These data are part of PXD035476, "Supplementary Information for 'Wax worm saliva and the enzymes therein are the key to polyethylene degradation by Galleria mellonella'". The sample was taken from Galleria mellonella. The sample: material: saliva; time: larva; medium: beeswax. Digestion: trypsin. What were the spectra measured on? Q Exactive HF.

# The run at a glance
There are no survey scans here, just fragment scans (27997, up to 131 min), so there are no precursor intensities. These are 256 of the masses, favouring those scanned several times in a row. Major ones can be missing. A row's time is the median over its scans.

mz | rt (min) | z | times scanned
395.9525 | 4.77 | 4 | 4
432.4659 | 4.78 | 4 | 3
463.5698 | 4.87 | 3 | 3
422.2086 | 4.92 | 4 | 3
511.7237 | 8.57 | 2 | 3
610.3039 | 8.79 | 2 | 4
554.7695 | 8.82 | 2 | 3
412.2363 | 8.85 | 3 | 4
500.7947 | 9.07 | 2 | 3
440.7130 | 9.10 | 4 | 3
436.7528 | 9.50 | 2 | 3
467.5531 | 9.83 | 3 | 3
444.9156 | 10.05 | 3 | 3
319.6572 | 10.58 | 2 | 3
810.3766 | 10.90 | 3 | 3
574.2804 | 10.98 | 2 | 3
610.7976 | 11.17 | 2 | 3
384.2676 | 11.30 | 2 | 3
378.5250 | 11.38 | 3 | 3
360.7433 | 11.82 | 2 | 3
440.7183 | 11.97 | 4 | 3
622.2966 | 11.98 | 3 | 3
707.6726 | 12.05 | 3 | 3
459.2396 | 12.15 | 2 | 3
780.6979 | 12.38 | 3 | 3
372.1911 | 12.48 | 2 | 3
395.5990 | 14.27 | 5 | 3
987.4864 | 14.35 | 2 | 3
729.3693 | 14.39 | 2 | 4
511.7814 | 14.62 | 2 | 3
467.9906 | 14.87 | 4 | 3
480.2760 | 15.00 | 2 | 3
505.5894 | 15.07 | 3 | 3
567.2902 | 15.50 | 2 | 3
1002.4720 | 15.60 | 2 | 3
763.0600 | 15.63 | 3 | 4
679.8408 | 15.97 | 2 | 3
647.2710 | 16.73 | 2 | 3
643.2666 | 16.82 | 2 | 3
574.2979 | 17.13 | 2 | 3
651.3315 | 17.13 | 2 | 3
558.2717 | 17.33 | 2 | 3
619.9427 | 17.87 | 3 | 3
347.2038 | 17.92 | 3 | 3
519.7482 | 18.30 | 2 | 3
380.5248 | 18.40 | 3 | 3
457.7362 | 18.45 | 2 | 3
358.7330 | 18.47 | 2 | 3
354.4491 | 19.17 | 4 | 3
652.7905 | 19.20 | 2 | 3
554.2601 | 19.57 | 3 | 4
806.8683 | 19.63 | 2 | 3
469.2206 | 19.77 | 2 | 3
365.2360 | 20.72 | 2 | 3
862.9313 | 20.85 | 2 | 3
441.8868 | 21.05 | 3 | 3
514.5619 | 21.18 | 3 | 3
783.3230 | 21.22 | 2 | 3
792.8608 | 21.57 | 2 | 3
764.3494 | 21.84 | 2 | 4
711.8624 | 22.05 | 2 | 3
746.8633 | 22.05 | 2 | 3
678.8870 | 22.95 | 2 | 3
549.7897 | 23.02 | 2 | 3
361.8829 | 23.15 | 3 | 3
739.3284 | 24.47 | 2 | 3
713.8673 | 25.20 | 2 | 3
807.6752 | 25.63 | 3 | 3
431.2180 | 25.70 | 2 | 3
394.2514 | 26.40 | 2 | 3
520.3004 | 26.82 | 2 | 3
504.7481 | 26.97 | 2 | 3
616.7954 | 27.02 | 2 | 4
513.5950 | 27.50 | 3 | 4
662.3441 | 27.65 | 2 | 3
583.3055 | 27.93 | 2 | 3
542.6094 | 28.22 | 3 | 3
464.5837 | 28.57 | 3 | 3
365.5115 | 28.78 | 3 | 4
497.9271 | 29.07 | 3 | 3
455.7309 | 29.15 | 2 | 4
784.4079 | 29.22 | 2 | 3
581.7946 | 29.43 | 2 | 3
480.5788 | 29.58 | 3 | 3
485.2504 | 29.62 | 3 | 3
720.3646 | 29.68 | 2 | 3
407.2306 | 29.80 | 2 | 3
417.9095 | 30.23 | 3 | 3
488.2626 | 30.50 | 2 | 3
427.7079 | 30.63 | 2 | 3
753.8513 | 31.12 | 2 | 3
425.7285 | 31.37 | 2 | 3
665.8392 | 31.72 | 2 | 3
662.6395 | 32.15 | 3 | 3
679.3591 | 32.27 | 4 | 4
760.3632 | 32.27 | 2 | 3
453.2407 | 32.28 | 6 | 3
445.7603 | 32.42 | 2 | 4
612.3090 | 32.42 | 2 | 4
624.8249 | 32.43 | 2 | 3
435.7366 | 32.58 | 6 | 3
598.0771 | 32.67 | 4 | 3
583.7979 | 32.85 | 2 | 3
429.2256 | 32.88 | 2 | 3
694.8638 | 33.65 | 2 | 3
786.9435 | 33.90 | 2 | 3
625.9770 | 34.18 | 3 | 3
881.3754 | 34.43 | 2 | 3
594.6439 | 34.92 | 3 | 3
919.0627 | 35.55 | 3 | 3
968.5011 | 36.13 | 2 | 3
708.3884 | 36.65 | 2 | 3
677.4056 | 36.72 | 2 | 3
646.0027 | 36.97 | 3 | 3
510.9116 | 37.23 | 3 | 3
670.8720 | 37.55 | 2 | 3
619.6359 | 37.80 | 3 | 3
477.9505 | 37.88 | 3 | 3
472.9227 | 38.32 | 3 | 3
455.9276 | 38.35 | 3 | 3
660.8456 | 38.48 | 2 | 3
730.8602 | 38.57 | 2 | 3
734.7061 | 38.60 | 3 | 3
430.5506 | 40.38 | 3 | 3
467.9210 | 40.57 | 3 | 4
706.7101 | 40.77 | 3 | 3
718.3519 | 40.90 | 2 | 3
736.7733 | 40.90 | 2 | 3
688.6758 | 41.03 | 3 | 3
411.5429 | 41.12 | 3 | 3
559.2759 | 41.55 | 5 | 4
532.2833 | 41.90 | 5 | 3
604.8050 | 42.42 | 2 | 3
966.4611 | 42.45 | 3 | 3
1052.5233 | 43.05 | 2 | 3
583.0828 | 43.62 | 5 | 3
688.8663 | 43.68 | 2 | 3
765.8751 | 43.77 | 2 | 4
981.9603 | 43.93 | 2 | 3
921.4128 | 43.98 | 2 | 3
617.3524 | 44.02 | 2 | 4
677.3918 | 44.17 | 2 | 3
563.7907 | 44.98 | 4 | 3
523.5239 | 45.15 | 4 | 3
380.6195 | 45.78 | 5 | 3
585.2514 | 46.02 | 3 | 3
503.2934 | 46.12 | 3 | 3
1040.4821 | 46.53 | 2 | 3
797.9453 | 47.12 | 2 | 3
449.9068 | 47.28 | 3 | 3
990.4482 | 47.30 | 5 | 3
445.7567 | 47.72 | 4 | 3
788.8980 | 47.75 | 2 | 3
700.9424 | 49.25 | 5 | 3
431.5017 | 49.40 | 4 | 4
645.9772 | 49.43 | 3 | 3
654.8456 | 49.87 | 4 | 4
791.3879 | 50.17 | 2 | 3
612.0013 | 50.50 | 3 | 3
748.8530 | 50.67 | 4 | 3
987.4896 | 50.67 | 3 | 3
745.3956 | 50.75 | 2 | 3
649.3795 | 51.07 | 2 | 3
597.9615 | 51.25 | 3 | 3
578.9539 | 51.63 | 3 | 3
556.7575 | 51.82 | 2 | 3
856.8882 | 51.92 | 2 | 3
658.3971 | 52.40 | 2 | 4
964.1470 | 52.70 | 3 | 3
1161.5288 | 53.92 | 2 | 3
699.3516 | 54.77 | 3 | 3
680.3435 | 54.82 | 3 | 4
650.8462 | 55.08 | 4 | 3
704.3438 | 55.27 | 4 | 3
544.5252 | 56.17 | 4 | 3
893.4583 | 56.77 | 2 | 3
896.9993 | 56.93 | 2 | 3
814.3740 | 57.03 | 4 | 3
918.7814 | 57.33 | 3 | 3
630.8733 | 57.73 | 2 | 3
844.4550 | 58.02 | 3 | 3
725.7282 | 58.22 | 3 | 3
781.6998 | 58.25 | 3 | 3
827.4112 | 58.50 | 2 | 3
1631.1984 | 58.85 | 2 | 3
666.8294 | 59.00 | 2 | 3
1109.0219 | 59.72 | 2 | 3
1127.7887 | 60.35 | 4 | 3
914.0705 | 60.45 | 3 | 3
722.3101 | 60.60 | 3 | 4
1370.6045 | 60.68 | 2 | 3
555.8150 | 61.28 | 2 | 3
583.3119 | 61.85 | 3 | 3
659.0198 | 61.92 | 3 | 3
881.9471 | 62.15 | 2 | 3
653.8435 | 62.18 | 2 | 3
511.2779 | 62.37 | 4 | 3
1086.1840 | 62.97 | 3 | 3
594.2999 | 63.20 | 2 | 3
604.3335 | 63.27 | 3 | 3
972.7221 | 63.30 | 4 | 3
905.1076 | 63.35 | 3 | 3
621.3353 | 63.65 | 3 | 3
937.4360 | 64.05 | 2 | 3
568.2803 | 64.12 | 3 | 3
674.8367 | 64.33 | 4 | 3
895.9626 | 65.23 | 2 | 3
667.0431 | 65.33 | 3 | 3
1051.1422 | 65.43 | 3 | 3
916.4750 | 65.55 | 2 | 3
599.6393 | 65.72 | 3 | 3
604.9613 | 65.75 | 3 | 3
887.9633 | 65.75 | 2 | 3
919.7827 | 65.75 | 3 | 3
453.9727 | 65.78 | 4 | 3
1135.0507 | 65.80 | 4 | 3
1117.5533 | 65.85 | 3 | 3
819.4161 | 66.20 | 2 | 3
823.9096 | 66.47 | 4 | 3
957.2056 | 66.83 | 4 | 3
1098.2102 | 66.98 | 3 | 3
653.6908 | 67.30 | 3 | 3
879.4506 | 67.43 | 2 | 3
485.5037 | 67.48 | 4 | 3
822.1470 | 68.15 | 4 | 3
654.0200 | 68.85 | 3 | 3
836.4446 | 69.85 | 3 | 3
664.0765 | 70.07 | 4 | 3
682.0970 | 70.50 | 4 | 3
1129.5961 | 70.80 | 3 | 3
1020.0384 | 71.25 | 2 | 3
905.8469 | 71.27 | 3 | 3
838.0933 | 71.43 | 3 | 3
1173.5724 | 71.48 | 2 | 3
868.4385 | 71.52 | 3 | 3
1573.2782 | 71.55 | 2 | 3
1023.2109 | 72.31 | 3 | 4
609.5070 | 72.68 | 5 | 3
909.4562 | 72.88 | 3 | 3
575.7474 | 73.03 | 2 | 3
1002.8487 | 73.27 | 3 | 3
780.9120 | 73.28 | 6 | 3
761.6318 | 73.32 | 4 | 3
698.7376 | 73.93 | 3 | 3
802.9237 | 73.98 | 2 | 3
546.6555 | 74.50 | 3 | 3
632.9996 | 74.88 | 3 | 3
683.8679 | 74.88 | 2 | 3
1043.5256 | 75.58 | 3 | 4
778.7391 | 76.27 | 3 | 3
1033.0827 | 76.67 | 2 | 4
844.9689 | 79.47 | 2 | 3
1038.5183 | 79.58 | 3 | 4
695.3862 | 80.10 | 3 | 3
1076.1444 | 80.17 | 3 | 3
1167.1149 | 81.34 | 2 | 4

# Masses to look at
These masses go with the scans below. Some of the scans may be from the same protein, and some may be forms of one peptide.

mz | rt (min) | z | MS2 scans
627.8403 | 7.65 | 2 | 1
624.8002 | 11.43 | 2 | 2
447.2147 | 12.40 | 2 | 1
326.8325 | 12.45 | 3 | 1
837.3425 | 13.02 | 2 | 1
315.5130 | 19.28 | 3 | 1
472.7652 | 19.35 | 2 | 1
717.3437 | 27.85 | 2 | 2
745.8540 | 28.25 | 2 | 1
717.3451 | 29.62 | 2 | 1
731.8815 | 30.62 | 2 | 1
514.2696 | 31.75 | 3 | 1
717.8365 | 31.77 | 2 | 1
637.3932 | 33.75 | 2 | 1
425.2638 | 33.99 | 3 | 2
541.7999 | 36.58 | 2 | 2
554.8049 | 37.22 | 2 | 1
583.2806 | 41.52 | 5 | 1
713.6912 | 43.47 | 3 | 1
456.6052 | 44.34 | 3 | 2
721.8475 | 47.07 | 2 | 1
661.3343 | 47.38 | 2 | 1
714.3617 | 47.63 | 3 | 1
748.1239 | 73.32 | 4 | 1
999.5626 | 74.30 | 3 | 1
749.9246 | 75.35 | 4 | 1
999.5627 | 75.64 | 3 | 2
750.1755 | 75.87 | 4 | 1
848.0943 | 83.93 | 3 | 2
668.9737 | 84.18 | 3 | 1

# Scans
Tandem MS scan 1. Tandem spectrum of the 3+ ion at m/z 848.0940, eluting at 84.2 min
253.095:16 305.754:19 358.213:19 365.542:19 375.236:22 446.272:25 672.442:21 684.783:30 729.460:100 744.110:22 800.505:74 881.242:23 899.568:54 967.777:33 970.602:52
Ion assignments:
- 375.236: y3 +SLR
- 446.272: y4 +A
- 672.442: y6 +LL
- 729.460: y7 +G
- 800.505: y8 +A
- 899.568: y9 +V
- 970.602: y10 +A
- 358.213: y3-17
Best hit: YC[+57.0215]TFNDDIQGTASVAVAGLLASLR (0.90)
Source protein: Malic enzyme (LOC113518815, A0A6J1WUN0)

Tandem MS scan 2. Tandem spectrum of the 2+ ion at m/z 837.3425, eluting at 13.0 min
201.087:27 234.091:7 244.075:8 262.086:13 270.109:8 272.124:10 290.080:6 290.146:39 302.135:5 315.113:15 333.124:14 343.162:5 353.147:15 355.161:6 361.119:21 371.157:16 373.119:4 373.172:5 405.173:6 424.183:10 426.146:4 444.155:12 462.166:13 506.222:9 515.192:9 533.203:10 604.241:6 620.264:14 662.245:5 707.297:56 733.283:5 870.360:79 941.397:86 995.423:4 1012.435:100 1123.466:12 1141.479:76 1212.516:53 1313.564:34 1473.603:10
Ion assignments:
- 290.146: y2 +DR
- 405.173: y3 +D
- 506.222: y4 +T
- 620.264: y5 +N
- 707.297: y6 +S
- 870.360: y7 +Y
- 941.397: y8 +A
- 1012.435: y9 +A
- 1141.479: y10 +E
- 1212.516: y11 +A
- 1313.564: y12 +T
- 1473.603: y13 +C[+57.0215]
- 201.087: b2 +AE
- 361.119: b3 +C[+57.0215]
- 462.166: b4 +T
- 533.203: b5 +A
- 662.245: b6 +E
- 733.283: b7 +A
- 1123.466: y10-18
- 444.155: b4-18
- 515.192: b5-18
- 333.124: a3
- 234.091: int. C[+57.0215]T-28
- 244.075: int. C[+57.0215]T-18
- 262.086: int. C[+57.0215]T
- 272.124: int. AEA
- 290.080: int. EC[+57.0215]
- 302.135: int. TAE
- 343.162: int. AEAA
- 373.172: int. TAEA
Best hit: AEC[+57.0215]TAEAAYSNTDDR (0.99)
Source protein: Malic enzyme (LOC113518815, A0A6J1WUN0)

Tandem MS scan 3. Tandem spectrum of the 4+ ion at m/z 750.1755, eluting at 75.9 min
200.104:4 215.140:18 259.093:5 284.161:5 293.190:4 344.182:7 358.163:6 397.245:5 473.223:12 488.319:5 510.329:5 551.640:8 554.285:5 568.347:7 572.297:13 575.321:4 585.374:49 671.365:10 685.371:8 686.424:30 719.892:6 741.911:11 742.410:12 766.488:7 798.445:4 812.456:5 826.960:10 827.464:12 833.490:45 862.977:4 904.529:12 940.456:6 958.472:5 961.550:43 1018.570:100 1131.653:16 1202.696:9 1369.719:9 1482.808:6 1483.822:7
Ion assignments:
- 488.319: y4
- 585.374: y5 +P
- 293.190: y5^2
- 686.424: y6 +T
- 833.490: y7 +F
- 904.529: y8 +A
- 961.550: y9 +G
- 1018.570: y10 +G
- 1131.653: y11 +I
- 1202.696: y12 +A
- 215.140: b2 +TL
- 344.182: b3 +E
- 473.223: b4 +E
- 572.297: b5 +V
- 671.365: b6 +V
- 958.472: b9 +DTA
- 1369.719: b13
- 685.371: b13^2
- 1482.808: b14 +L
- 741.911: b14^2
- 798.445: b15^2 +I
- 826.960: b16^2 +G
- 568.347: y5-17
- 554.285: b5-18
- 940.456: b9-18
- 200.104: int. GAA
- 259.093: int. EE
- 284.161: int. PSV
- 358.163: int. EEV
- 397.245: int. PSVL
- 510.329: int. PSVLI
- 742.410: b14^2 M+1
- 827.464: b16^2 M+1
- 1483.822: b14 M+1
Best hit: TLEEVVDTAKPSVLIGAAAIGGAFTPSILR as its M+1 isotope (0.99)
Source protein: Malic enzyme (LOC113518815, A0A6J1WUN0)

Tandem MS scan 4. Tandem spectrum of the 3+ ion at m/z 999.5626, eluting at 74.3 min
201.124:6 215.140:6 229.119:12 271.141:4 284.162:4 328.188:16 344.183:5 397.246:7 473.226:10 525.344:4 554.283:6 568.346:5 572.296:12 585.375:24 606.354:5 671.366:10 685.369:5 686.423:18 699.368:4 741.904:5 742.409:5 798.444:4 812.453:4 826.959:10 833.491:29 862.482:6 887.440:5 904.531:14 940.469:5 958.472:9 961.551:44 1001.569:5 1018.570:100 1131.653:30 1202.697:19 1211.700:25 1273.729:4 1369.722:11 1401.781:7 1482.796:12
Ion assignments:
- 585.375: y5
- 686.423: y6 +T
- 833.491: y7 +F
- 904.531: y8 +A
- 961.551: y9 +G
- 1018.570: y10 +G
- 1131.653: y11 +I
- 1202.697: y12 +A
- 1273.729: y13 +A
- 1401.781: y15 +GA
- 215.140: b2 +TL
- 344.183: b3 +E
- 473.226: b4 +E
- 572.296: b5 +V
- 671.366: b6 +V
- 887.440: b8 +DT
- 958.472: b9 +A
- 1369.722: b13
- 685.369: b13^2
- 1482.796: b14 +L
- 741.904: b14^2
- 798.444: b15^2 +I
- 826.959: b16^2 +G
- 862.482: b17^2 +A
- 568.346: y5-17
- 554.283: b5-18
- 940.469: b9-18
- 201.124: int. SI
- 229.119: int. EV
- 271.141: int. GAAA
- 284.162: int. PSV
- 328.188: int. EVV
- 397.246: int. PSVL
- 742.409: b14^2 M+1
Best hit: TLEEVVDTAKPSVLIGAAAIGGAFTPSILR (0.99)
Source protein: Malic enzyme (LOC113518815, A0A6J1WUN0)

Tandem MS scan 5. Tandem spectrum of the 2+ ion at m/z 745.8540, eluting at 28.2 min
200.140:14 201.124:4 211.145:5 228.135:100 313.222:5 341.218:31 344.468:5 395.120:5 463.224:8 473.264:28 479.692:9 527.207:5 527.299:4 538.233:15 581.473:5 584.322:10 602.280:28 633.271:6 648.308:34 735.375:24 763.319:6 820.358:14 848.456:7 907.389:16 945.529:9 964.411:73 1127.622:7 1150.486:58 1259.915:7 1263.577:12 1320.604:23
Ion assignments:
- 463.224: y4
- 648.308: y6 +GQ
- 820.358: y8 +GD
- 907.389: y9 +S
- 964.411: y10 +G
- 1150.486: y11 +W
- 1263.577: y12 +L
- 1320.604: y13 +G
- 228.135: b2 +[+57.0215]-IG
- 341.218: b3 +L
- 527.299: b4 +W
- 584.322: b5 +G
- 200.140: a2
- 313.222: a3
Best hit: [+57.0215]-IGLWGSGDGQSNSR (0.85)
Source protein: Malic enzyme (LOC113518815, A0A6J1WUN0)

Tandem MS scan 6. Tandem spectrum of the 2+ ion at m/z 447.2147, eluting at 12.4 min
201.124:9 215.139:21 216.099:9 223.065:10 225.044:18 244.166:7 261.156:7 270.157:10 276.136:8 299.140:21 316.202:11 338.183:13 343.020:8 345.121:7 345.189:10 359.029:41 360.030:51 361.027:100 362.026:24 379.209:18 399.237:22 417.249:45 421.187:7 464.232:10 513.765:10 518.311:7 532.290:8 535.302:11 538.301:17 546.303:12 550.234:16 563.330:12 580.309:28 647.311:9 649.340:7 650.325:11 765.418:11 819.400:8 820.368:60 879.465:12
Ion assignments: -
Best hit: unassigned

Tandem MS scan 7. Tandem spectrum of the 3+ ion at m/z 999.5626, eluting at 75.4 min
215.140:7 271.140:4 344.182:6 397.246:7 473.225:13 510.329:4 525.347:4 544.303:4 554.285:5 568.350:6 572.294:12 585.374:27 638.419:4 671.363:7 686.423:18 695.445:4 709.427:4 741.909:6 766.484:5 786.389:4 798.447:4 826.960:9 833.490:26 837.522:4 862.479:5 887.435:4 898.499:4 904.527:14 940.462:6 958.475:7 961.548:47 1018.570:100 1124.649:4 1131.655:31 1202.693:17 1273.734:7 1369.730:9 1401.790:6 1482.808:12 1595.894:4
Same precursor as scan 4. Recurring here: that scan's y7, y8, y9, y10, y11, y12, y13 and y15.
Ion assignments:
- 585.374: y5
- 686.423: y6 +T
- 833.490: y7 +F
- 904.527: y8 +A
- 961.548: y9 +G
- 1018.570: y10 +G
- 1131.655: y11 +I
- 1202.693: y12 +A
- 1273.734: y13 +A
- 1401.790: y15 +GA
- 215.140: b2 +TL
- 344.182: b3 +E
- 473.225: b4 +E
- 572.294: b5 +V
- 671.363: b6 +V
- 786.389: b7 +D
- 887.435: b8 +T
- 958.475: b9 +A
- 1369.730: b13
- 1482.808: b14 +L
- 741.909: b14^2
- 1595.894: b15 +I
- 798.447: b15^2
- 826.960: b16^2 +G
- 862.479: b17^2 +A
- 568.350: y5-17
- 554.285: b5-18
- 940.462: b9-18
- 544.303: a5
- 271.140: int. GAAA
- 397.246: int. PSVL
- 510.329: int. PSVLI
Best hit: TLEEVVDTAKPSVLIGAAAIGGAFTPSILR (0.99)
Source protein: Malic enzyme (LOC113518815, A0A6J1WUN0)

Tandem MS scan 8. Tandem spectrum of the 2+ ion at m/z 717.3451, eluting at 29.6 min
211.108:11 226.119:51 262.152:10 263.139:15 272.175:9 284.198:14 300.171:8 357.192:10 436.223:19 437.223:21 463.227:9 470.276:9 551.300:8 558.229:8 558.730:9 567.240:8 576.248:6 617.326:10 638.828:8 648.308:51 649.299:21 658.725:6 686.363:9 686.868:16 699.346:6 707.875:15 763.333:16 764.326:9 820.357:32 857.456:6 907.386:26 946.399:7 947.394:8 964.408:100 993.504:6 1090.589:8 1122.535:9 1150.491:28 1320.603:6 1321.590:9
Relative to scan 5, the neutral mass is about 57.02 Da lighter. The peaks in common include scan 5's y4, y6, y8, y9, y10, y11 and y13. Shifted by that mass: that scan's b3 to 284.198, b4 to 470.276.
Ion assignments:
- 262.152: y2 +SR
- 463.227: y4 +SN
- 648.308: y6 +GQ
- 763.333: y7 +D
- 820.357: y8 +G
- 907.386: y9 +S
- 964.408: y10 +G
- 1150.491: y11 +W
- 1320.603: y13 +GL
- 284.198: b3 +IGL
- 470.276: b4 +W
- 946.399: y10-18
- 567.240: y11-17^2
- 272.175: int. LW-28
- 300.171: int. LW
- 357.192: int. GLW
- 947.394: y10-18 M+1
Best hit: IGLWGSGDGQSNSR (0.99)
Source protein: Malic enzyme (LOC113518815, A0A6J1WUN0)

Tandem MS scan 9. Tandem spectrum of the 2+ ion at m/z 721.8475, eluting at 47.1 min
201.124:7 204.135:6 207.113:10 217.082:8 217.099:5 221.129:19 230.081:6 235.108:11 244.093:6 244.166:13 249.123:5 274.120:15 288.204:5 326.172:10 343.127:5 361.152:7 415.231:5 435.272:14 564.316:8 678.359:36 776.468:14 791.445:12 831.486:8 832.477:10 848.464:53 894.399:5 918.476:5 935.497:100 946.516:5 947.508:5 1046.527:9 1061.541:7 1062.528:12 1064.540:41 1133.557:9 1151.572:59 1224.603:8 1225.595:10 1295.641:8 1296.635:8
Ion assignments:
- 288.204: y2 +LR
- 435.272: y3 +F
- 564.316: y4 +E
- 678.359: y5 +N
- 791.445: y6 +I
- 848.464: y7 +G
- 935.497: y8 +S
- 1064.540: y9 +E
- 1151.572: y10 +S
- 918.476: y8-17
- 1046.527: y9-18
- 1133.557: y10-18
- 274.120: b3-18
- 361.152: b4-18
- 207.113: int. SF-28
- 217.082: int. SE
- 217.099: int. SF-18
- 235.108: int. SF
- 244.093: int. NE
Best hit: GSFSESGINEFLR (0.90)
Source protein: Protein disulfide-isomerase A6 homolog (LOC113518345, A0A6J1WT72)
Another precursor seems to contribute: GLLGDGNNEAYDDFRLPNGK, charge 3, m/z 722.35; its peaks: y2 204.135, y4 415.231, y7 831.486, y8 946.516, y9 1061.541, y10 1224.603, y11 1295.641

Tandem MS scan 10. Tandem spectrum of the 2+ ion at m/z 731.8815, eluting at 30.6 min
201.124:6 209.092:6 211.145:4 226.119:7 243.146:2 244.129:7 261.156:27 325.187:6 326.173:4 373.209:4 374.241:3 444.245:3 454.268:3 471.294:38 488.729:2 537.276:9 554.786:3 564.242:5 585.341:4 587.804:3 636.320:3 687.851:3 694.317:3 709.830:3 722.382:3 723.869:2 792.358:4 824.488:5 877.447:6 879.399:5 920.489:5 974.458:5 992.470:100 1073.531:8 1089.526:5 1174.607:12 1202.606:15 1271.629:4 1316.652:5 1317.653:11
Ion assignments:
- 261.156: y2 +NK
- 374.241: y3 +L
- 471.294: y4 +P
- 201.124: b2 +LS
- 585.341: b5 +IDR
- 877.447: b7 +YE
- 992.470: b8 +D
- 1089.526: b9 +P
- 1202.606: b10 +L
- 1316.652: b11 +N
- 243.146: y2-18
- 244.129: y2-17
- 454.268: y4-17
- 974.458: b8-18
- 1174.607: a10
- 211.145: int. PL
- 325.187: int. PLN
- 326.173: int. DPL
- 564.242: int. DRYE
Best hit: LSIDRYEDPLNK (0.99)
Source protein: Malic enzyme (LOC113518815, A0A6J1WUN0)

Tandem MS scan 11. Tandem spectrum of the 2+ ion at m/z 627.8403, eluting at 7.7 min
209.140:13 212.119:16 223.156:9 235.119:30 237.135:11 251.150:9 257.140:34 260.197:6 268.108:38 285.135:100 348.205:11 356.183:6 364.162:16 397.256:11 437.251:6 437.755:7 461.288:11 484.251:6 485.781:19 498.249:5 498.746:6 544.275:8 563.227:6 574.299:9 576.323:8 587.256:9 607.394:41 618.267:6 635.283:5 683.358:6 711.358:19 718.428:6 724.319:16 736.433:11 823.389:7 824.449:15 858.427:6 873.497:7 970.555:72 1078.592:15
Ion assignments: -
Best hit: no peptide assigned

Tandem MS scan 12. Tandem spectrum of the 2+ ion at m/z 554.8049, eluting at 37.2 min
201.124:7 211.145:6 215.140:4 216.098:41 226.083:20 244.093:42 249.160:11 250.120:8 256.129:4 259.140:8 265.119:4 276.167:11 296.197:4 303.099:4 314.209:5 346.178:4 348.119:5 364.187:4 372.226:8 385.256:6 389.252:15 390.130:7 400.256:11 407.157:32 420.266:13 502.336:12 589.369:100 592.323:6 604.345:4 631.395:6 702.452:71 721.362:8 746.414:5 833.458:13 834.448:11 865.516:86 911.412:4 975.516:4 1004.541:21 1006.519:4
Ion assignments:
- 276.167: y2 +TR
- 389.252: y3 +L
- 502.336: y4 +I
- 589.369: y5 +S
- 702.452: y6 +I
- 865.516: y7 +Y
- 244.093: b2 +NE
- 407.157: b3 +Y
- 259.140: y2-17
- 372.226: y3-17
- 226.083: b2-18
- 390.130: b3-17
- 216.098: a2
- 201.124: int. IS
- 215.140: int. LT
- 296.197: int. ISI-18
- 314.209: int. ISI
- 346.178: int. YIS-18
- 364.187: int. YIS
Best hit: NEYISILTR (0.99)
Source protein: Protein disulfide-isomerase A6 homolog (LOC113518345, A0A6J1WT72)

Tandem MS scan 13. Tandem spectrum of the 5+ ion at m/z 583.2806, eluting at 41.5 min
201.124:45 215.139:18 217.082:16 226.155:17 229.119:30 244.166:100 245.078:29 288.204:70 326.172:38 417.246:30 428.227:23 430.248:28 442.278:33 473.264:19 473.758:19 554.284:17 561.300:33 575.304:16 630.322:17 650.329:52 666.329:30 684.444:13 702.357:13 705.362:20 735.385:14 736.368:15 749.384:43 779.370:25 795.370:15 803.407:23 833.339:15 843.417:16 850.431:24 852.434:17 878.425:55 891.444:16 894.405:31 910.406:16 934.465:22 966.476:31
Ion assignments: -
Best hit: no reliable match

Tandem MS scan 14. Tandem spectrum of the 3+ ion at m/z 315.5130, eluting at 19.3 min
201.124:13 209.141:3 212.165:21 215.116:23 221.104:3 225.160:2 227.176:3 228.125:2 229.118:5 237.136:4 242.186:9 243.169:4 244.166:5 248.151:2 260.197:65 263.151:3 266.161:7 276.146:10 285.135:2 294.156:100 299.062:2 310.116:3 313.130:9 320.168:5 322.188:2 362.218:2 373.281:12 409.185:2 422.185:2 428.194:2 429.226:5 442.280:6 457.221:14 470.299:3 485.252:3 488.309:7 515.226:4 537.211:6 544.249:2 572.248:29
Ion assignments:
- 260.197: y2 +LK
- 373.281: y3 +I
- 488.309: y4 +D
- 294.156: b3 +GHV
- 457.221: b4 +Y
- 572.248: b5 +D
- 242.186: y2-18
- 243.169: y2-17
- 470.299: y4-18
- 276.146: b3-18
- 266.161: a3
- 429.226: a4
- 544.249: a5
- 201.124: int. DI-28
- 209.141: int. HV-28
- 227.176: int. IL
- 229.118: int. DI
- 237.136: int. HV
- 515.226: int. HVYD
Best hit: GHVYDILK (0.90)
Source protein: Malic enzyme (LOC113518815, A0A6J1WUN0)

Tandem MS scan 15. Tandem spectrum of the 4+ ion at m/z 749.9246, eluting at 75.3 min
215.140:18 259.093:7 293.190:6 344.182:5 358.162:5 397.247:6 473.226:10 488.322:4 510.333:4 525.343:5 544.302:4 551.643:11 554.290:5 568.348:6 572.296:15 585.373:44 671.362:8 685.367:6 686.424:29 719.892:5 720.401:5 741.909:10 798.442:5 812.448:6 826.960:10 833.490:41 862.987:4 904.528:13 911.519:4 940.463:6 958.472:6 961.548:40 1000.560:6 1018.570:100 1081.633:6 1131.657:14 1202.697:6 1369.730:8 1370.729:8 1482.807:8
Same neutral mass as scan 4, at another charge. Recurring here: that scan's y5, y6, y7, y8, y9, y10, y11 and y12.
Ion assignments:
- 488.322: y4
- 585.373: y5 +P
- 293.190: y5^2
- 686.424: y6 +T
- 833.490: y7 +F
- 904.528: y8 +A
- 961.548: y9 +G
- 1018.570: y10 +G
- 1131.657: y11 +I
- 1202.697: y12 +A
- 215.140: b2 +TL
- 344.182: b3 +E
- 473.226: b4 +E
- 572.296: b5 +V
- 671.362: b6 +V
- 958.472: b9 +DTA
- 1369.730: b13
- 685.367: b13^2
- 1482.807: b14 +L
- 741.909: b14^2
- 826.960: b16^2 +IG
- 568.348: y5-17
- 1000.560: y10-18
- 940.463: b9-18
- 544.302: a5
- 259.093: int. EE
- 358.162: int. EEV
- 397.247: int. PSVL
- 510.333: int. PSVLI
- 1370.729: b13 M+1
Best hit: TLEEVVDTAKPSVLIGAAAIGGAFTPSILR (0.99)
Source protein: Malic enzyme (LOC113518815, A0A6J1WUN0)

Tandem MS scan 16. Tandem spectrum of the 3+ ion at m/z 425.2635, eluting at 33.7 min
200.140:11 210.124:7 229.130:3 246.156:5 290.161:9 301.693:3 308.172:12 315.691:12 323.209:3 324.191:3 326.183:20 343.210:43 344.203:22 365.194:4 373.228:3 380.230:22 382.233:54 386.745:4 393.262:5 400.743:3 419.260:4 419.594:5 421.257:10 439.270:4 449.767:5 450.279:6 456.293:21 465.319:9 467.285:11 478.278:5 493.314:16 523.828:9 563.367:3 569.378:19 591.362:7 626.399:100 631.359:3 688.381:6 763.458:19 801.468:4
Ion assignments:
- 246.156: y2 +AR
- 343.210: y3 +P
- 456.293: y4 +L
- 569.378: y5 +L
- 626.399: y6 +G
- 763.458: y7 +H
- 382.233: y7^2
- 467.285: y9^2 +GI
- 523.828: y10^2 +L
- 229.130: y2-17
- 326.183: y3-17
- 439.270: y4-17
- 210.124: b2-18
- 323.209: b3-18
- 324.191: b3-17
- 380.230: b4-18
- 493.314: b5-18
- 631.359: b6-17
- 315.691: b6-18^2
- 688.381: b7-17
- 344.203: b7-18^2
- 801.468: b8-17
- 400.743: b8-18^2
- 200.140: a2
- 419.260: prec-18^3
- 308.172: int. GIH
- 365.194: int. GIHG
- 421.257: int. LGIH
- 419.594: prec-18^3 M+1
Best hit: QVLGIHGLLPAR (0.99)
Source protein: Malic enzyme (LOC113518815, A0A6J1WUN0)

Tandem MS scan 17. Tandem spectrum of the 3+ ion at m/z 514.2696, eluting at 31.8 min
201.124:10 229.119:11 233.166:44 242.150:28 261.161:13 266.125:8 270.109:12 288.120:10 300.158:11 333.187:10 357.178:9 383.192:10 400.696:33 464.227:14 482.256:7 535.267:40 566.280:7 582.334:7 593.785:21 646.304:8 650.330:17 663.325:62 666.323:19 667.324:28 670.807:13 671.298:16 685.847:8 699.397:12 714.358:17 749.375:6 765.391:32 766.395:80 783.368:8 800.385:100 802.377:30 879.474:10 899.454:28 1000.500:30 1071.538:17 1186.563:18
Ion assignments:
- 333.187: y3 +ASR
- 464.227: y4 +M
- 535.267: y5 +A
- 663.325: y6 +Q
- 800.385: y7 +H
- 400.696: y7^2
- 899.454: y8 +V
- 1000.500: y9 +T
- 1071.538: y10 +A
- 1186.563: y11 +D
- 593.785: y11^2
- 650.330: y12^2 +L
- 685.847: y13^2 +A
- 714.358: y14^2 +G
- 242.150: b3 +LGA
- 646.304: y6-17
- 201.124: int. TV
- 229.119: int. LD
- 266.125: int. HQ
- 270.109: int. DAT-18
- 288.120: int. DAT
- 300.158: int. ALD
- 357.178: int. GALD
Best hit: LGALDATVHQAMASR (0.99)
Source protein: Protein disulfide-isomerase A6 homolog (LOC113518345, A0A6J1WT72)

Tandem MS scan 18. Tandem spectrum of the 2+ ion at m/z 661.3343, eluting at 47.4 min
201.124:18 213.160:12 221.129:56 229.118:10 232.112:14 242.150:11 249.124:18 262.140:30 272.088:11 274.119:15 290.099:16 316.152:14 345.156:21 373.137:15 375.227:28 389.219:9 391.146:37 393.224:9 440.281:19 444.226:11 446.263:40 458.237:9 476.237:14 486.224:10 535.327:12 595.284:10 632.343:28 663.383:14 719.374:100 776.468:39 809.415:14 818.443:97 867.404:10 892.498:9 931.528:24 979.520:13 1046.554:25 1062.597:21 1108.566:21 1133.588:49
Ion assignments:
- 262.140: y2 +DK
- 375.227: y3 +L
- 446.263: y4 +A
- 632.343: y5 +W
- 719.374: y6 +S
- 818.443: y7 +V
- 931.528: y8 +I
- 1046.554: y9 +D
- 1133.588: y10 +S
- 391.146: b4
- 373.137: b4-18
- 486.224: b5-18
- 201.124: int. DI-28
- 229.118: int. DI
- 272.088: int. SSD-18
- 274.119: int. SW
- 290.099: int. SSD
- 316.152: int. SDI
- 345.156: int. SWA
- 444.226: int. VSWA
Best hit: TSSDIVSWALDK (0.90)
Source protein: Protein disulfide-isomerase A6 homolog (LOC113518345, A0A6J1WT72)
Another precursor seems to contribute: IVEGLTISDFAR, charge 2, m/z 660.87; its peaks: b2 213.160, y3 393.224, y5 595.284, y7 809.415, y9 979.520, y10 1108.566

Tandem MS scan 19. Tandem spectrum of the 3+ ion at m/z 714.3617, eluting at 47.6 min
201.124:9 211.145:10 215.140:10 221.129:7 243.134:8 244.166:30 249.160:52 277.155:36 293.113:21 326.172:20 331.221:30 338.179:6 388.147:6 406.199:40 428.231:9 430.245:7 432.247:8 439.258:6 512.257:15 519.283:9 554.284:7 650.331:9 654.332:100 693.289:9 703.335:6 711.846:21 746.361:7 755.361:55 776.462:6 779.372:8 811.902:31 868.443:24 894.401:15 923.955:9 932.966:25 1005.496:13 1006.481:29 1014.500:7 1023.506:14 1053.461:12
Ion assignments:
- 432.247: y4
Best hit: MGDYNERPVIFALSNPTSK as its M+2 isotope (0.55)
Source protein: Malic enzyme (LOC113518815, A0A6J1WUN0), if the peptide is right

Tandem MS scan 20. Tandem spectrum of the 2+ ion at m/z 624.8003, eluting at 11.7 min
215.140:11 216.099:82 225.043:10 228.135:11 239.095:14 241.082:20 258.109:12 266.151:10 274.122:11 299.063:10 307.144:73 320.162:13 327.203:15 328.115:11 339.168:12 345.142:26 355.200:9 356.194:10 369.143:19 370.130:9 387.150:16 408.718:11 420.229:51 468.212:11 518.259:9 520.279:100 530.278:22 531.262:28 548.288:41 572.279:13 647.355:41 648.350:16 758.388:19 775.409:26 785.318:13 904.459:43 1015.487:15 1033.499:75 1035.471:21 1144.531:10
Ion assignments:
- 307.144: y2 +C[+57.0215]K
- 420.229: y3 +L
- 548.288: y4 +Q
- 647.355: y5 +V
- 775.409: y6 +Q
- 904.459: y7 +E
- 1033.499: y8 +E
- 216.099: b2 +SQ
- 345.142: b3 +E
- 530.278: y4-18
- 531.262: y4-17
- 758.388: y6-17
- 1015.487: y8-18
- 1144.531: y9-17
- 572.279: y9-18^2
- 328.115: b3-17
- 228.135: int. QV
- 258.109: int. QE
- 274.122: int. LC[+57.0215]
- 356.194: int. QVQ
- 369.143: int. QEE-18
- 387.150: int. QEE
Best hit: SQEEQVQLC[+57.0215]K (0.99)
Source protein: Malic enzyme (LOC113518815, A0A6J1WUN0)

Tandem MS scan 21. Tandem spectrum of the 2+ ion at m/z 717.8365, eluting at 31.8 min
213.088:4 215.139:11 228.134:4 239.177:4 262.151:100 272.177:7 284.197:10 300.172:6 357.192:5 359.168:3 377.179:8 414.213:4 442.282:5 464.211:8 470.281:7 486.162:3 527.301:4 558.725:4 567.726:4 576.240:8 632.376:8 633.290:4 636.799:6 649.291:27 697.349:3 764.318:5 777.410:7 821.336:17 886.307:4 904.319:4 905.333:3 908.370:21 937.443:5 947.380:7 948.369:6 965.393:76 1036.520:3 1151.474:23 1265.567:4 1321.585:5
Compared with scan 8, the neutral mass is about 0.98 Da heavier. Shared peaks include scan 8's b3, b4 and y2. Shifted by that mass: scan 8's y4 to 464.211, y6 to 649.291, y7 to 764.318, y8 to 821.336, y9 to 908.370.
Ion assignments:
- 262.151: y2 +SR
- 377.179: y3 +N[+0.9840]
- 464.211: y4 +S
- 649.291: y6 +GQ
- 764.318: y7 +D
- 821.336: y8 +G
- 908.370: y9 +S
- 965.393: y10 +G
- 1151.474: y11 +W
- 576.240: y11^2
- 1321.585: y13 +GL
- 284.197: b3 +IGL
- 470.281: b4 +W
- 527.301: b5 +G
- 359.168: y3-18
- 947.380: y10-18
- 948.369: y10-17
- 567.726: y11-17^2
- 442.282: a4
- 272.177: int. LW-28
- 300.172: int. LW
- 357.192: int. GLW
- 414.213: int. GLWG
Best hit: IGLWGSGDGQSN[+0.9840]SR (0.99)
Source protein: Malic enzyme (LOC113518815, A0A6J1WUN0)

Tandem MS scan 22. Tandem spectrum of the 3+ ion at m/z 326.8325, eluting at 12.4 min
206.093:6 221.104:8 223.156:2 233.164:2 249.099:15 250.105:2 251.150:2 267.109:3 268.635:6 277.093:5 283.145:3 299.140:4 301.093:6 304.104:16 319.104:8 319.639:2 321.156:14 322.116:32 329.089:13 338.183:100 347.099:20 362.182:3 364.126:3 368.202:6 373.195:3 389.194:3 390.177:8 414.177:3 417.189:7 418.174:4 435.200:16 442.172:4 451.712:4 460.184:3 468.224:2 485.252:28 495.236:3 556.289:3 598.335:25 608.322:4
Ion assignments:
- 338.183: y2 +YR
- 485.252: y3 +F
- 598.335: y4 +L
- 368.202: y5^2 +H
- 321.156: b5^2
- 468.224: y3-17
- 364.126: b3-17
- 223.156: int. HL-28
- 249.099: int. EH-18
- 251.150: int. HL
- 267.109: int. EH
Best hit: NEHLFYR (0.99)
Source protein: Malic enzyme (LOC113518815, A0A6J1WUN0)

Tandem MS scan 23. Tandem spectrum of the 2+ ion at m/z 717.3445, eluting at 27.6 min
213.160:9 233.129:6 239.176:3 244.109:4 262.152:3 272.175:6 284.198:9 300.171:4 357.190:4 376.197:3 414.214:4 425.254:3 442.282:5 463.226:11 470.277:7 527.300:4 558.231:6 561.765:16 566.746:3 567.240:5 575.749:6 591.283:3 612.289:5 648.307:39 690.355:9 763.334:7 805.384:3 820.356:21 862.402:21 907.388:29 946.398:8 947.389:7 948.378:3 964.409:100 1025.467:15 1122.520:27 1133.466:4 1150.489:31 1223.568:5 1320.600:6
Same precursor as scan 8, but 2 min earlier. Recurring here: that scan's y4, y6, y7, y8, y9, y10, y11 and y13.
Ion assignments:
- 262.152: y2 +SR
- 376.197: y3 +N
- 463.226: y4 +S
- 591.283: y5 +Q
- 648.307: y6 +G
- 763.334: y7 +D
- 820.356: y8 +G
- 907.388: y9 +S
- 964.409: y10 +G
- 1150.489: y11 +W
- 575.749: y11^2
- 1320.600: y13 +GL
- 284.198: b3 +IGL
- 470.277: b4 +W
- 527.300: b5 +G
- 946.398: y10-18
- 947.389: y10-17
- 1133.466: y11-17
- 566.746: y11-18^2
- 567.240: y11-17^2
- 442.282: a4
- 244.109: int. WG
- 272.175: int. LW-28
- 300.171: int. LW
- 357.190: int. GLW
- 414.214: int. GLWG
Best hit: IGLWGSGDGQSNSR (0.99)
Source protein: Malic enzyme (LOC113518815, A0A6J1WUN0)

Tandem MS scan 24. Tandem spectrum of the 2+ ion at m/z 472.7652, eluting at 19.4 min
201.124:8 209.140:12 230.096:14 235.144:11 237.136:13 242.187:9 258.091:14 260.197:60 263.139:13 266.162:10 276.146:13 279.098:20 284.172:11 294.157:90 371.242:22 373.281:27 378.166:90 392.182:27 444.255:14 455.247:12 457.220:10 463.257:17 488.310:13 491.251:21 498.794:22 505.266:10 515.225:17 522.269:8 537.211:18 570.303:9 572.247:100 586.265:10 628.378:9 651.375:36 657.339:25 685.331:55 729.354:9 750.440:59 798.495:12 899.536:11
The same neutral mass as scan 14, in a different charge state and at about the same time. The peaks in common include that scan's b3, b4, b5, y2, y3 and y4.
Ion assignments:
- 260.197: y2 +LK
- 373.281: y3 +I
- 488.310: y4 +D
- 651.375: y5 +Y
- 750.440: y6 +V
- 444.255: y7^2 +H
- 294.157: b3 +GHV
- 457.220: b4 +Y
- 572.247: b5 +D
- 685.331: b6 +I
- 242.187: y2-18
- 276.146: b3-18
- 266.162: a3
- 657.339: a6
- 209.140: int. HV-28
- 235.144: int. VY-28
- 237.136: int. HV
- 263.139: int. VY
- 279.098: int. YD
- 378.166: int. VYD
- 392.182: int. YDI
- 491.251: int. VYDI
- 505.266: int. YDIL
- 515.225: int. HVYD
Best hit: GHVYDILK (0.99)
Source protein: Malic enzyme (LOC113518815, A0A6J1WUN0)

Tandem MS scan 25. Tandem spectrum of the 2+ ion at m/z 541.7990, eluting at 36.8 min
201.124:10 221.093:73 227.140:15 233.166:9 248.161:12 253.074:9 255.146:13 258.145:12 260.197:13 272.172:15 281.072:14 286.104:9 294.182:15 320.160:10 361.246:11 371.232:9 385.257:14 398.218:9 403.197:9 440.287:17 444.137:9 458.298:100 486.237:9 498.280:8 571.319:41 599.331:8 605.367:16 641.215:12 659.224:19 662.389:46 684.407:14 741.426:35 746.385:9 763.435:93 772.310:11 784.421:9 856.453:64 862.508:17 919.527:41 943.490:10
Ion assignments:
- 260.197: y2 +IK
- 361.246: y3 +T
- 458.298: y4 +P
- 605.367: y5 +F
- 662.389: y6 +G
- 763.435: y7 +T
- 862.508: y8 +V
- 919.527: y9 +G
- 221.093: b2 +YG
- 320.160: b3 +V
- 440.287: y4-18
- 294.182: y5-18^2
- 403.197: b4-18
- 201.124: int. VT
- 258.145: int. GVT
Best hit: YGVTGFPTIK (0.99)
Source protein: Protein disulfide-isomerase A6 homolog (LOC113518345, A0A6J1WT72)

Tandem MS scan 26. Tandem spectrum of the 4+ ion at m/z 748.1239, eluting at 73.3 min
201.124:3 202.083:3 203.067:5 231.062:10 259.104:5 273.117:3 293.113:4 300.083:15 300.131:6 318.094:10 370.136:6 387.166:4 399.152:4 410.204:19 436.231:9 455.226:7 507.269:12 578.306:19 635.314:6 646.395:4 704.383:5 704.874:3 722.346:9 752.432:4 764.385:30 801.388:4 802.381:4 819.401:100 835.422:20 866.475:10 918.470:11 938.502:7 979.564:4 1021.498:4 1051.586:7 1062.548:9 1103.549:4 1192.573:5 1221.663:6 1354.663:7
Ion assignments: -
Best hit: no reliable match
Several fragments fit a peptide of similar m/z: LPTGLGNVNLAGNWAWAAGFGR, charge 3, m/z 748.06; its peaks: y4 436.231, y5 507.269, y6 578.306, b8 752.432, y7 764.385, y8 835.422, b9 866.475, b10 979.564, y9 1021.498, b13 1221.663

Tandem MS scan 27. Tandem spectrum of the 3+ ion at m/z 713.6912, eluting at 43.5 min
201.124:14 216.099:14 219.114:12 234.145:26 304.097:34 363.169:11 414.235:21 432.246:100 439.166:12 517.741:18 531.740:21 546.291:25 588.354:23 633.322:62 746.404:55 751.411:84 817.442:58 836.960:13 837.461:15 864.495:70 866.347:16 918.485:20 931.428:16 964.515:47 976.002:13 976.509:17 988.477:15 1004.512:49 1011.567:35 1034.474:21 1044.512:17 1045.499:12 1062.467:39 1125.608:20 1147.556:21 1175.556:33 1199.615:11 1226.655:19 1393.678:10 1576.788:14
Ion assignments:
- 234.145: y2 +SK
- 432.246: y4 +PT
- 546.291: y5 +N
- 633.322: y6 +S
- 746.404: y7 +L
- 817.442: y8 +A
- 964.515: y9 +F
- 836.960: y15^2
- 918.485: y16^2 +Y
- 976.002: y17^2 +D
- 1004.512: y18^2 +G
- 304.097: b3 +MGD
- 866.347: b7
- 1062.467: b9 +PV
- 531.740: b9^2
- 1175.556: b10 +I
- 414.235: y4-18
- 988.477: b18-17^2
- 1034.474: a9
- 1147.556: a10
- 219.114: int. FA
- 837.461: y15^2 M+1
- 976.509: y17^2 M+1
Best hit: MGDYNERPVIFALSNPTSK (0.99)
Source protein: Malic enzyme (LOC113518815, A0A6J1WUN0)
Another precursor seems to contribute: VTTNFIYSNVIR, charge 2, m/z 713.89; its peaks: b2 201.124, y6 751.411, y7 864.495, y8 1011.567, y9 1125.608, y10 1226.655

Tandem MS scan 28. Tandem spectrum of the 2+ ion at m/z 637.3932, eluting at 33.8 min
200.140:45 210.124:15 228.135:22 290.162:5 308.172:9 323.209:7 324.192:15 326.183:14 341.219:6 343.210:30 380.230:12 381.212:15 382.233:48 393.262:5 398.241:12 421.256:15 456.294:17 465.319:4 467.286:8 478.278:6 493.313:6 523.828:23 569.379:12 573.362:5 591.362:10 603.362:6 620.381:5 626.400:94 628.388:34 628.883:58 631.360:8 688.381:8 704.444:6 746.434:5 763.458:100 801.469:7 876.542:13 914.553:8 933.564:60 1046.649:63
The same neutral mass as scan 16, in a different charge state and at about the same time. Recurring here: scan 16's y3, y4, y5, y6, y7, y7^2, y9^2 and y10^2.
Ion assignments:
- 343.210: y3 +PAR
- 456.294: y4 +L
- 569.379: y5 +L
- 626.400: y6 +G
- 763.458: y7 +H
- 382.233: y7^2
- 876.542: y8 +I
- 933.564: y9 +G
- 467.286: y9^2
- 1046.649: y10 +L
- 523.828: y10^2
- 573.362: y11^2 +V
- 228.135: b2 +QV
- 341.219: b3 +L
- 398.241: b4 +G
- 326.183: y3-17
- 746.434: y7-17
- 210.124: b2-18
- 323.209: b3-18
- 324.192: b3-17
- 380.230: b4-18
- 381.212: b4-17
- 493.313: b5-18
- 631.360: b6-17
- 688.381: b7-17
- 801.469: b8-17
- 914.553: b9-17
- 200.140: a2
- 628.388: prec-18^2
- 628.883: prec-17^2
- 308.172: int. GIH
- 421.256: int. LGIH
Best hit: QVLGIHGLLPAR (0.99)
Source protein: Malic enzyme (LOC113518815, A0A6J1WUN0)

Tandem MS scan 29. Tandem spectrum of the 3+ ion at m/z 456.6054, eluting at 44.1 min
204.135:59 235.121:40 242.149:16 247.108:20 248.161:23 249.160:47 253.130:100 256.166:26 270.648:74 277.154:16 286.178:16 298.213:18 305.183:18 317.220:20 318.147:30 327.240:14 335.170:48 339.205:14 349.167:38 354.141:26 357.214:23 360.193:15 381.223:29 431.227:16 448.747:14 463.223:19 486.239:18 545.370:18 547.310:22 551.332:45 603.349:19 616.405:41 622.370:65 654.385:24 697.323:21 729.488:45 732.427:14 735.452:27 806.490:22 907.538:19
Ion assignments:
- 253.130: y2 +PH
- 381.223: y3 +K
- 551.332: y5 +GI
- 622.370: y6 +A
- 735.452: y7 +L
- 806.490: y8 +A
- 907.538: y9 +T
- 298.213: b3 +LAL
- 235.121: y2-18
- 242.149: int. LAG
- 256.166: int. ALA
- 286.178: int. TAL
- 357.214: int. TALA
Best hit: LALYTALAGIKPH (0.99)
Source protein: Malic enzyme (LOC113518815, A0A6J1WUN0)

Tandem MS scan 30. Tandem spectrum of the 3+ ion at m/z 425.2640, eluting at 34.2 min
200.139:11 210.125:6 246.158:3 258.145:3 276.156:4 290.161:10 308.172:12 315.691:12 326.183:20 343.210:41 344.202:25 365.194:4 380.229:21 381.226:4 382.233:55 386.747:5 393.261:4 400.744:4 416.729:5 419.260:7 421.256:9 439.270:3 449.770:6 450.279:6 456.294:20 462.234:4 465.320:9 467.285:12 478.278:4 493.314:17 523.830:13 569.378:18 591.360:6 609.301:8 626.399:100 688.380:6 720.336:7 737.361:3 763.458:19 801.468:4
The same precursor as scan 16. Recurring here: that scan's y3, y4, y5, y6, y7, y7^2, y9^2 and y10^2.
Ion assignments:
- 246.158: y2 +AR
- 343.210: y3 +P
- 456.294: y4 +L
- 569.378: y5 +L
- 626.399: y6 +G
- 763.458: y7 +H
- 382.233: y7^2
- 467.285: y9^2 +GI
- 523.830: y10^2 +L
- 326.183: y3-17
- 439.270: y4-17
- 210.125: b2-18
- 380.229: b4-18
- 493.314: b5-18
- 315.691: b6-18^2
- 688.380: b7-17
- 344.202: b7-18^2
- 801.468: b8-17
- 400.744: b8-18^2
- 200.139: a2
- 419.260: prec-18^3
- 308.172: int. GIH
- 365.194: int. GIHG
- 421.256: int. LGIH
Best hit: QVLGIHGLLPAR (0.99)
Source protein: Malic enzyme (LOC113518815, A0A6J1WUN0)

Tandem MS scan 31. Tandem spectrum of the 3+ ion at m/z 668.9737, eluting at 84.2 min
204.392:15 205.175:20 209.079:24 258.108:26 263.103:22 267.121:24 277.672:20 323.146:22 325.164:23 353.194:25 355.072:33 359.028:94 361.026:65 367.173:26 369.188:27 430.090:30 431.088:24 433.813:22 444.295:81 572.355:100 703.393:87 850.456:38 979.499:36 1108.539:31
Ion assignments:
- 444.295: y4
- 572.355: y5 +Q
- 703.393: y6 +M
- 850.456: y7 +F
- 979.499: y8 +E
- 1108.539: y9 +E
- 258.108: b3 +GAE
- 263.103: int. DF
Best hit: GAEYDDFVEEFMQAVVR (0.90)
Source protein: Malic enzyme (LOC113518815, A0A6J1WUN0)

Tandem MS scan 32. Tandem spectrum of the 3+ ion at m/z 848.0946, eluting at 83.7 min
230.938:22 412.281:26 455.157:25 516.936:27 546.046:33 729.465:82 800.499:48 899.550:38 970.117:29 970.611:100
The same precursor as scan 1. Recurring here: scan 1's y7, y8, y9 and y10.
Ion assignments:
- 729.465: y7
- 800.499: y8 +A
- 899.550: y9 +V
- 970.611: y10 +A
Best hit: YC[+57.0215]TFNDDIQGTASVAVAGLLASLR (0.60)
Source protein: Malic enzyme (LOC113518815, A0A6J1WUN0), if the peptide is right

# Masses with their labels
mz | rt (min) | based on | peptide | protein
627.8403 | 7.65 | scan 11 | unknown | -
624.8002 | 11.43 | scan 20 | SQEEQVQLC[+57.0215]K | Malic enzyme (A0A6J1WUN0)
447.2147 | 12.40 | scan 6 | unknown | -
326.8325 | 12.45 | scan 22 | NEHLFYR | Malic enzyme (A0A6J1WUN0)
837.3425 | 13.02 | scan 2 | AEC[+57.0215]TAEAAYSNTDDR | Malic enzyme (A0A6J1WUN0)
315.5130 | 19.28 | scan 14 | GHVYDILK | Malic enzyme (A0A6J1WUN0)
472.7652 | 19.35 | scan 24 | GHVYDILK | Malic enzyme (A0A6J1WUN0)
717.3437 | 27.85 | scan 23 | IGLWGSGDGQSNSR | Malic enzyme (A0A6J1WUN0)
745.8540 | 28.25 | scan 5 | [+57.0215]-IGLWGSGDGQSNSR | Malic enzyme (A0A6J1WUN0)
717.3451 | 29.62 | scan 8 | IGLWGSGDGQSNSR | Malic enzyme (A0A6J1WUN0)
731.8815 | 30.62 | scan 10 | LSIDRYEDPLNK | Malic enzyme (A0A6J1WUN0)
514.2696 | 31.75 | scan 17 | LGALDATVHQAMASR | Protein disulfide-isomerase A6 homolog (A0A6J1WT72)
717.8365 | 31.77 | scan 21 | IGLWGSGDGQSN[+0.9840]SR | Malic enzyme (A0A6J1WUN0)
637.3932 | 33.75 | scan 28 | QVLGIHGLLPAR | Malic enzyme (A0A6J1WUN0)
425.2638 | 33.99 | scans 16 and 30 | QVLGIHGLLPAR | Malic enzyme (A0A6J1WUN0)
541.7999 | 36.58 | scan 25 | YGVTGFPTIK | Protein disulfide-isomerase A6 homolog (A0A6J1WT72)
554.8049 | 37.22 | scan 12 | NEYISILTR | Protein disulfide-isomerase A6 homolog (A0A6J1WT72)
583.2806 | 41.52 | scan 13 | unknown | -
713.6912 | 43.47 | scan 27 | MGDYNERPVIFALSNPTSK | Malic enzyme (A0A6J1WUN0)
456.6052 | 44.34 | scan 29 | LALYTALAGIKPH | Malic enzyme (A0A6J1WUN0)
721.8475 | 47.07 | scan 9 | GSFSESGINEFLR | Protein disulfide-isomerase A6 homolog (A0A6J1WT72)
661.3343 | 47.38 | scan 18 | TSSDIVSWALDK | Protein disulfide-isomerase A6 homolog (A0A6J1WT72)
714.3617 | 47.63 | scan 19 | MGDYNERPVIFALSNPTSK as its M+2 isotope (uncertain) | Malic enzyme (A0A6J1WUN0), if the peptide is right
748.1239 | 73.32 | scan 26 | unknown | -
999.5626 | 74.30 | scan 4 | TLEEVVDTAKPSVLIGAAAIGGAFTPSILR | Malic enzyme (A0A6J1WUN0)
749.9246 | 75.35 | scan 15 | TLEEVVDTAKPSVLIGAAAIGGAFTPSILR | Malic enzyme (A0A6J1WUN0)
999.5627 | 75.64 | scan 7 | TLEEVVDTAKPSVLIGAAAIGGAFTPSILR | Malic enzyme (A0A6J1WUN0)
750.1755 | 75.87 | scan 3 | TLEEVVDTAKPSVLIGAAAIGGAFTPSILR as its M+1 isotope | Malic enzyme (A0A6J1WUN0)
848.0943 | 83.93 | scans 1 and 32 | YC[+57.0215]TFNDDIQGTASVAVAGLLASLR | Malic enzyme (A0A6J1WUN0)
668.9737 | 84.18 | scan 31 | GAEYDDFVEEFMQAVVR | Malic enzyme (A0A6J1WUN0)

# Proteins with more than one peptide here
- Scans 1, 2, 3, 4, 5, 7, 8, 10, 14, 15, 16, 20, 21, 22, 23, 24, 27, 28, 29, 30 and 31: 12 peptides of Malic enzyme (LOC113518815, A0A6J1WUN0). These scans cover residues 74-87, 111-122, 125-146, 157-163, 206-213, 249-261, 293-309, 338-361, 440-469 and 471-504 of its 646 residues. Scans 19 and 32 may belong here too.
- Scans 9, 12, 17, 18 and 25: 5 peptides of Protein disulfide-isomerase A6 homolog (LOC113518345, A0A6J1WT72). These scans cover residues 92-101, 200-214, 244-255, 300-308 and 360-372 of its 423 residues.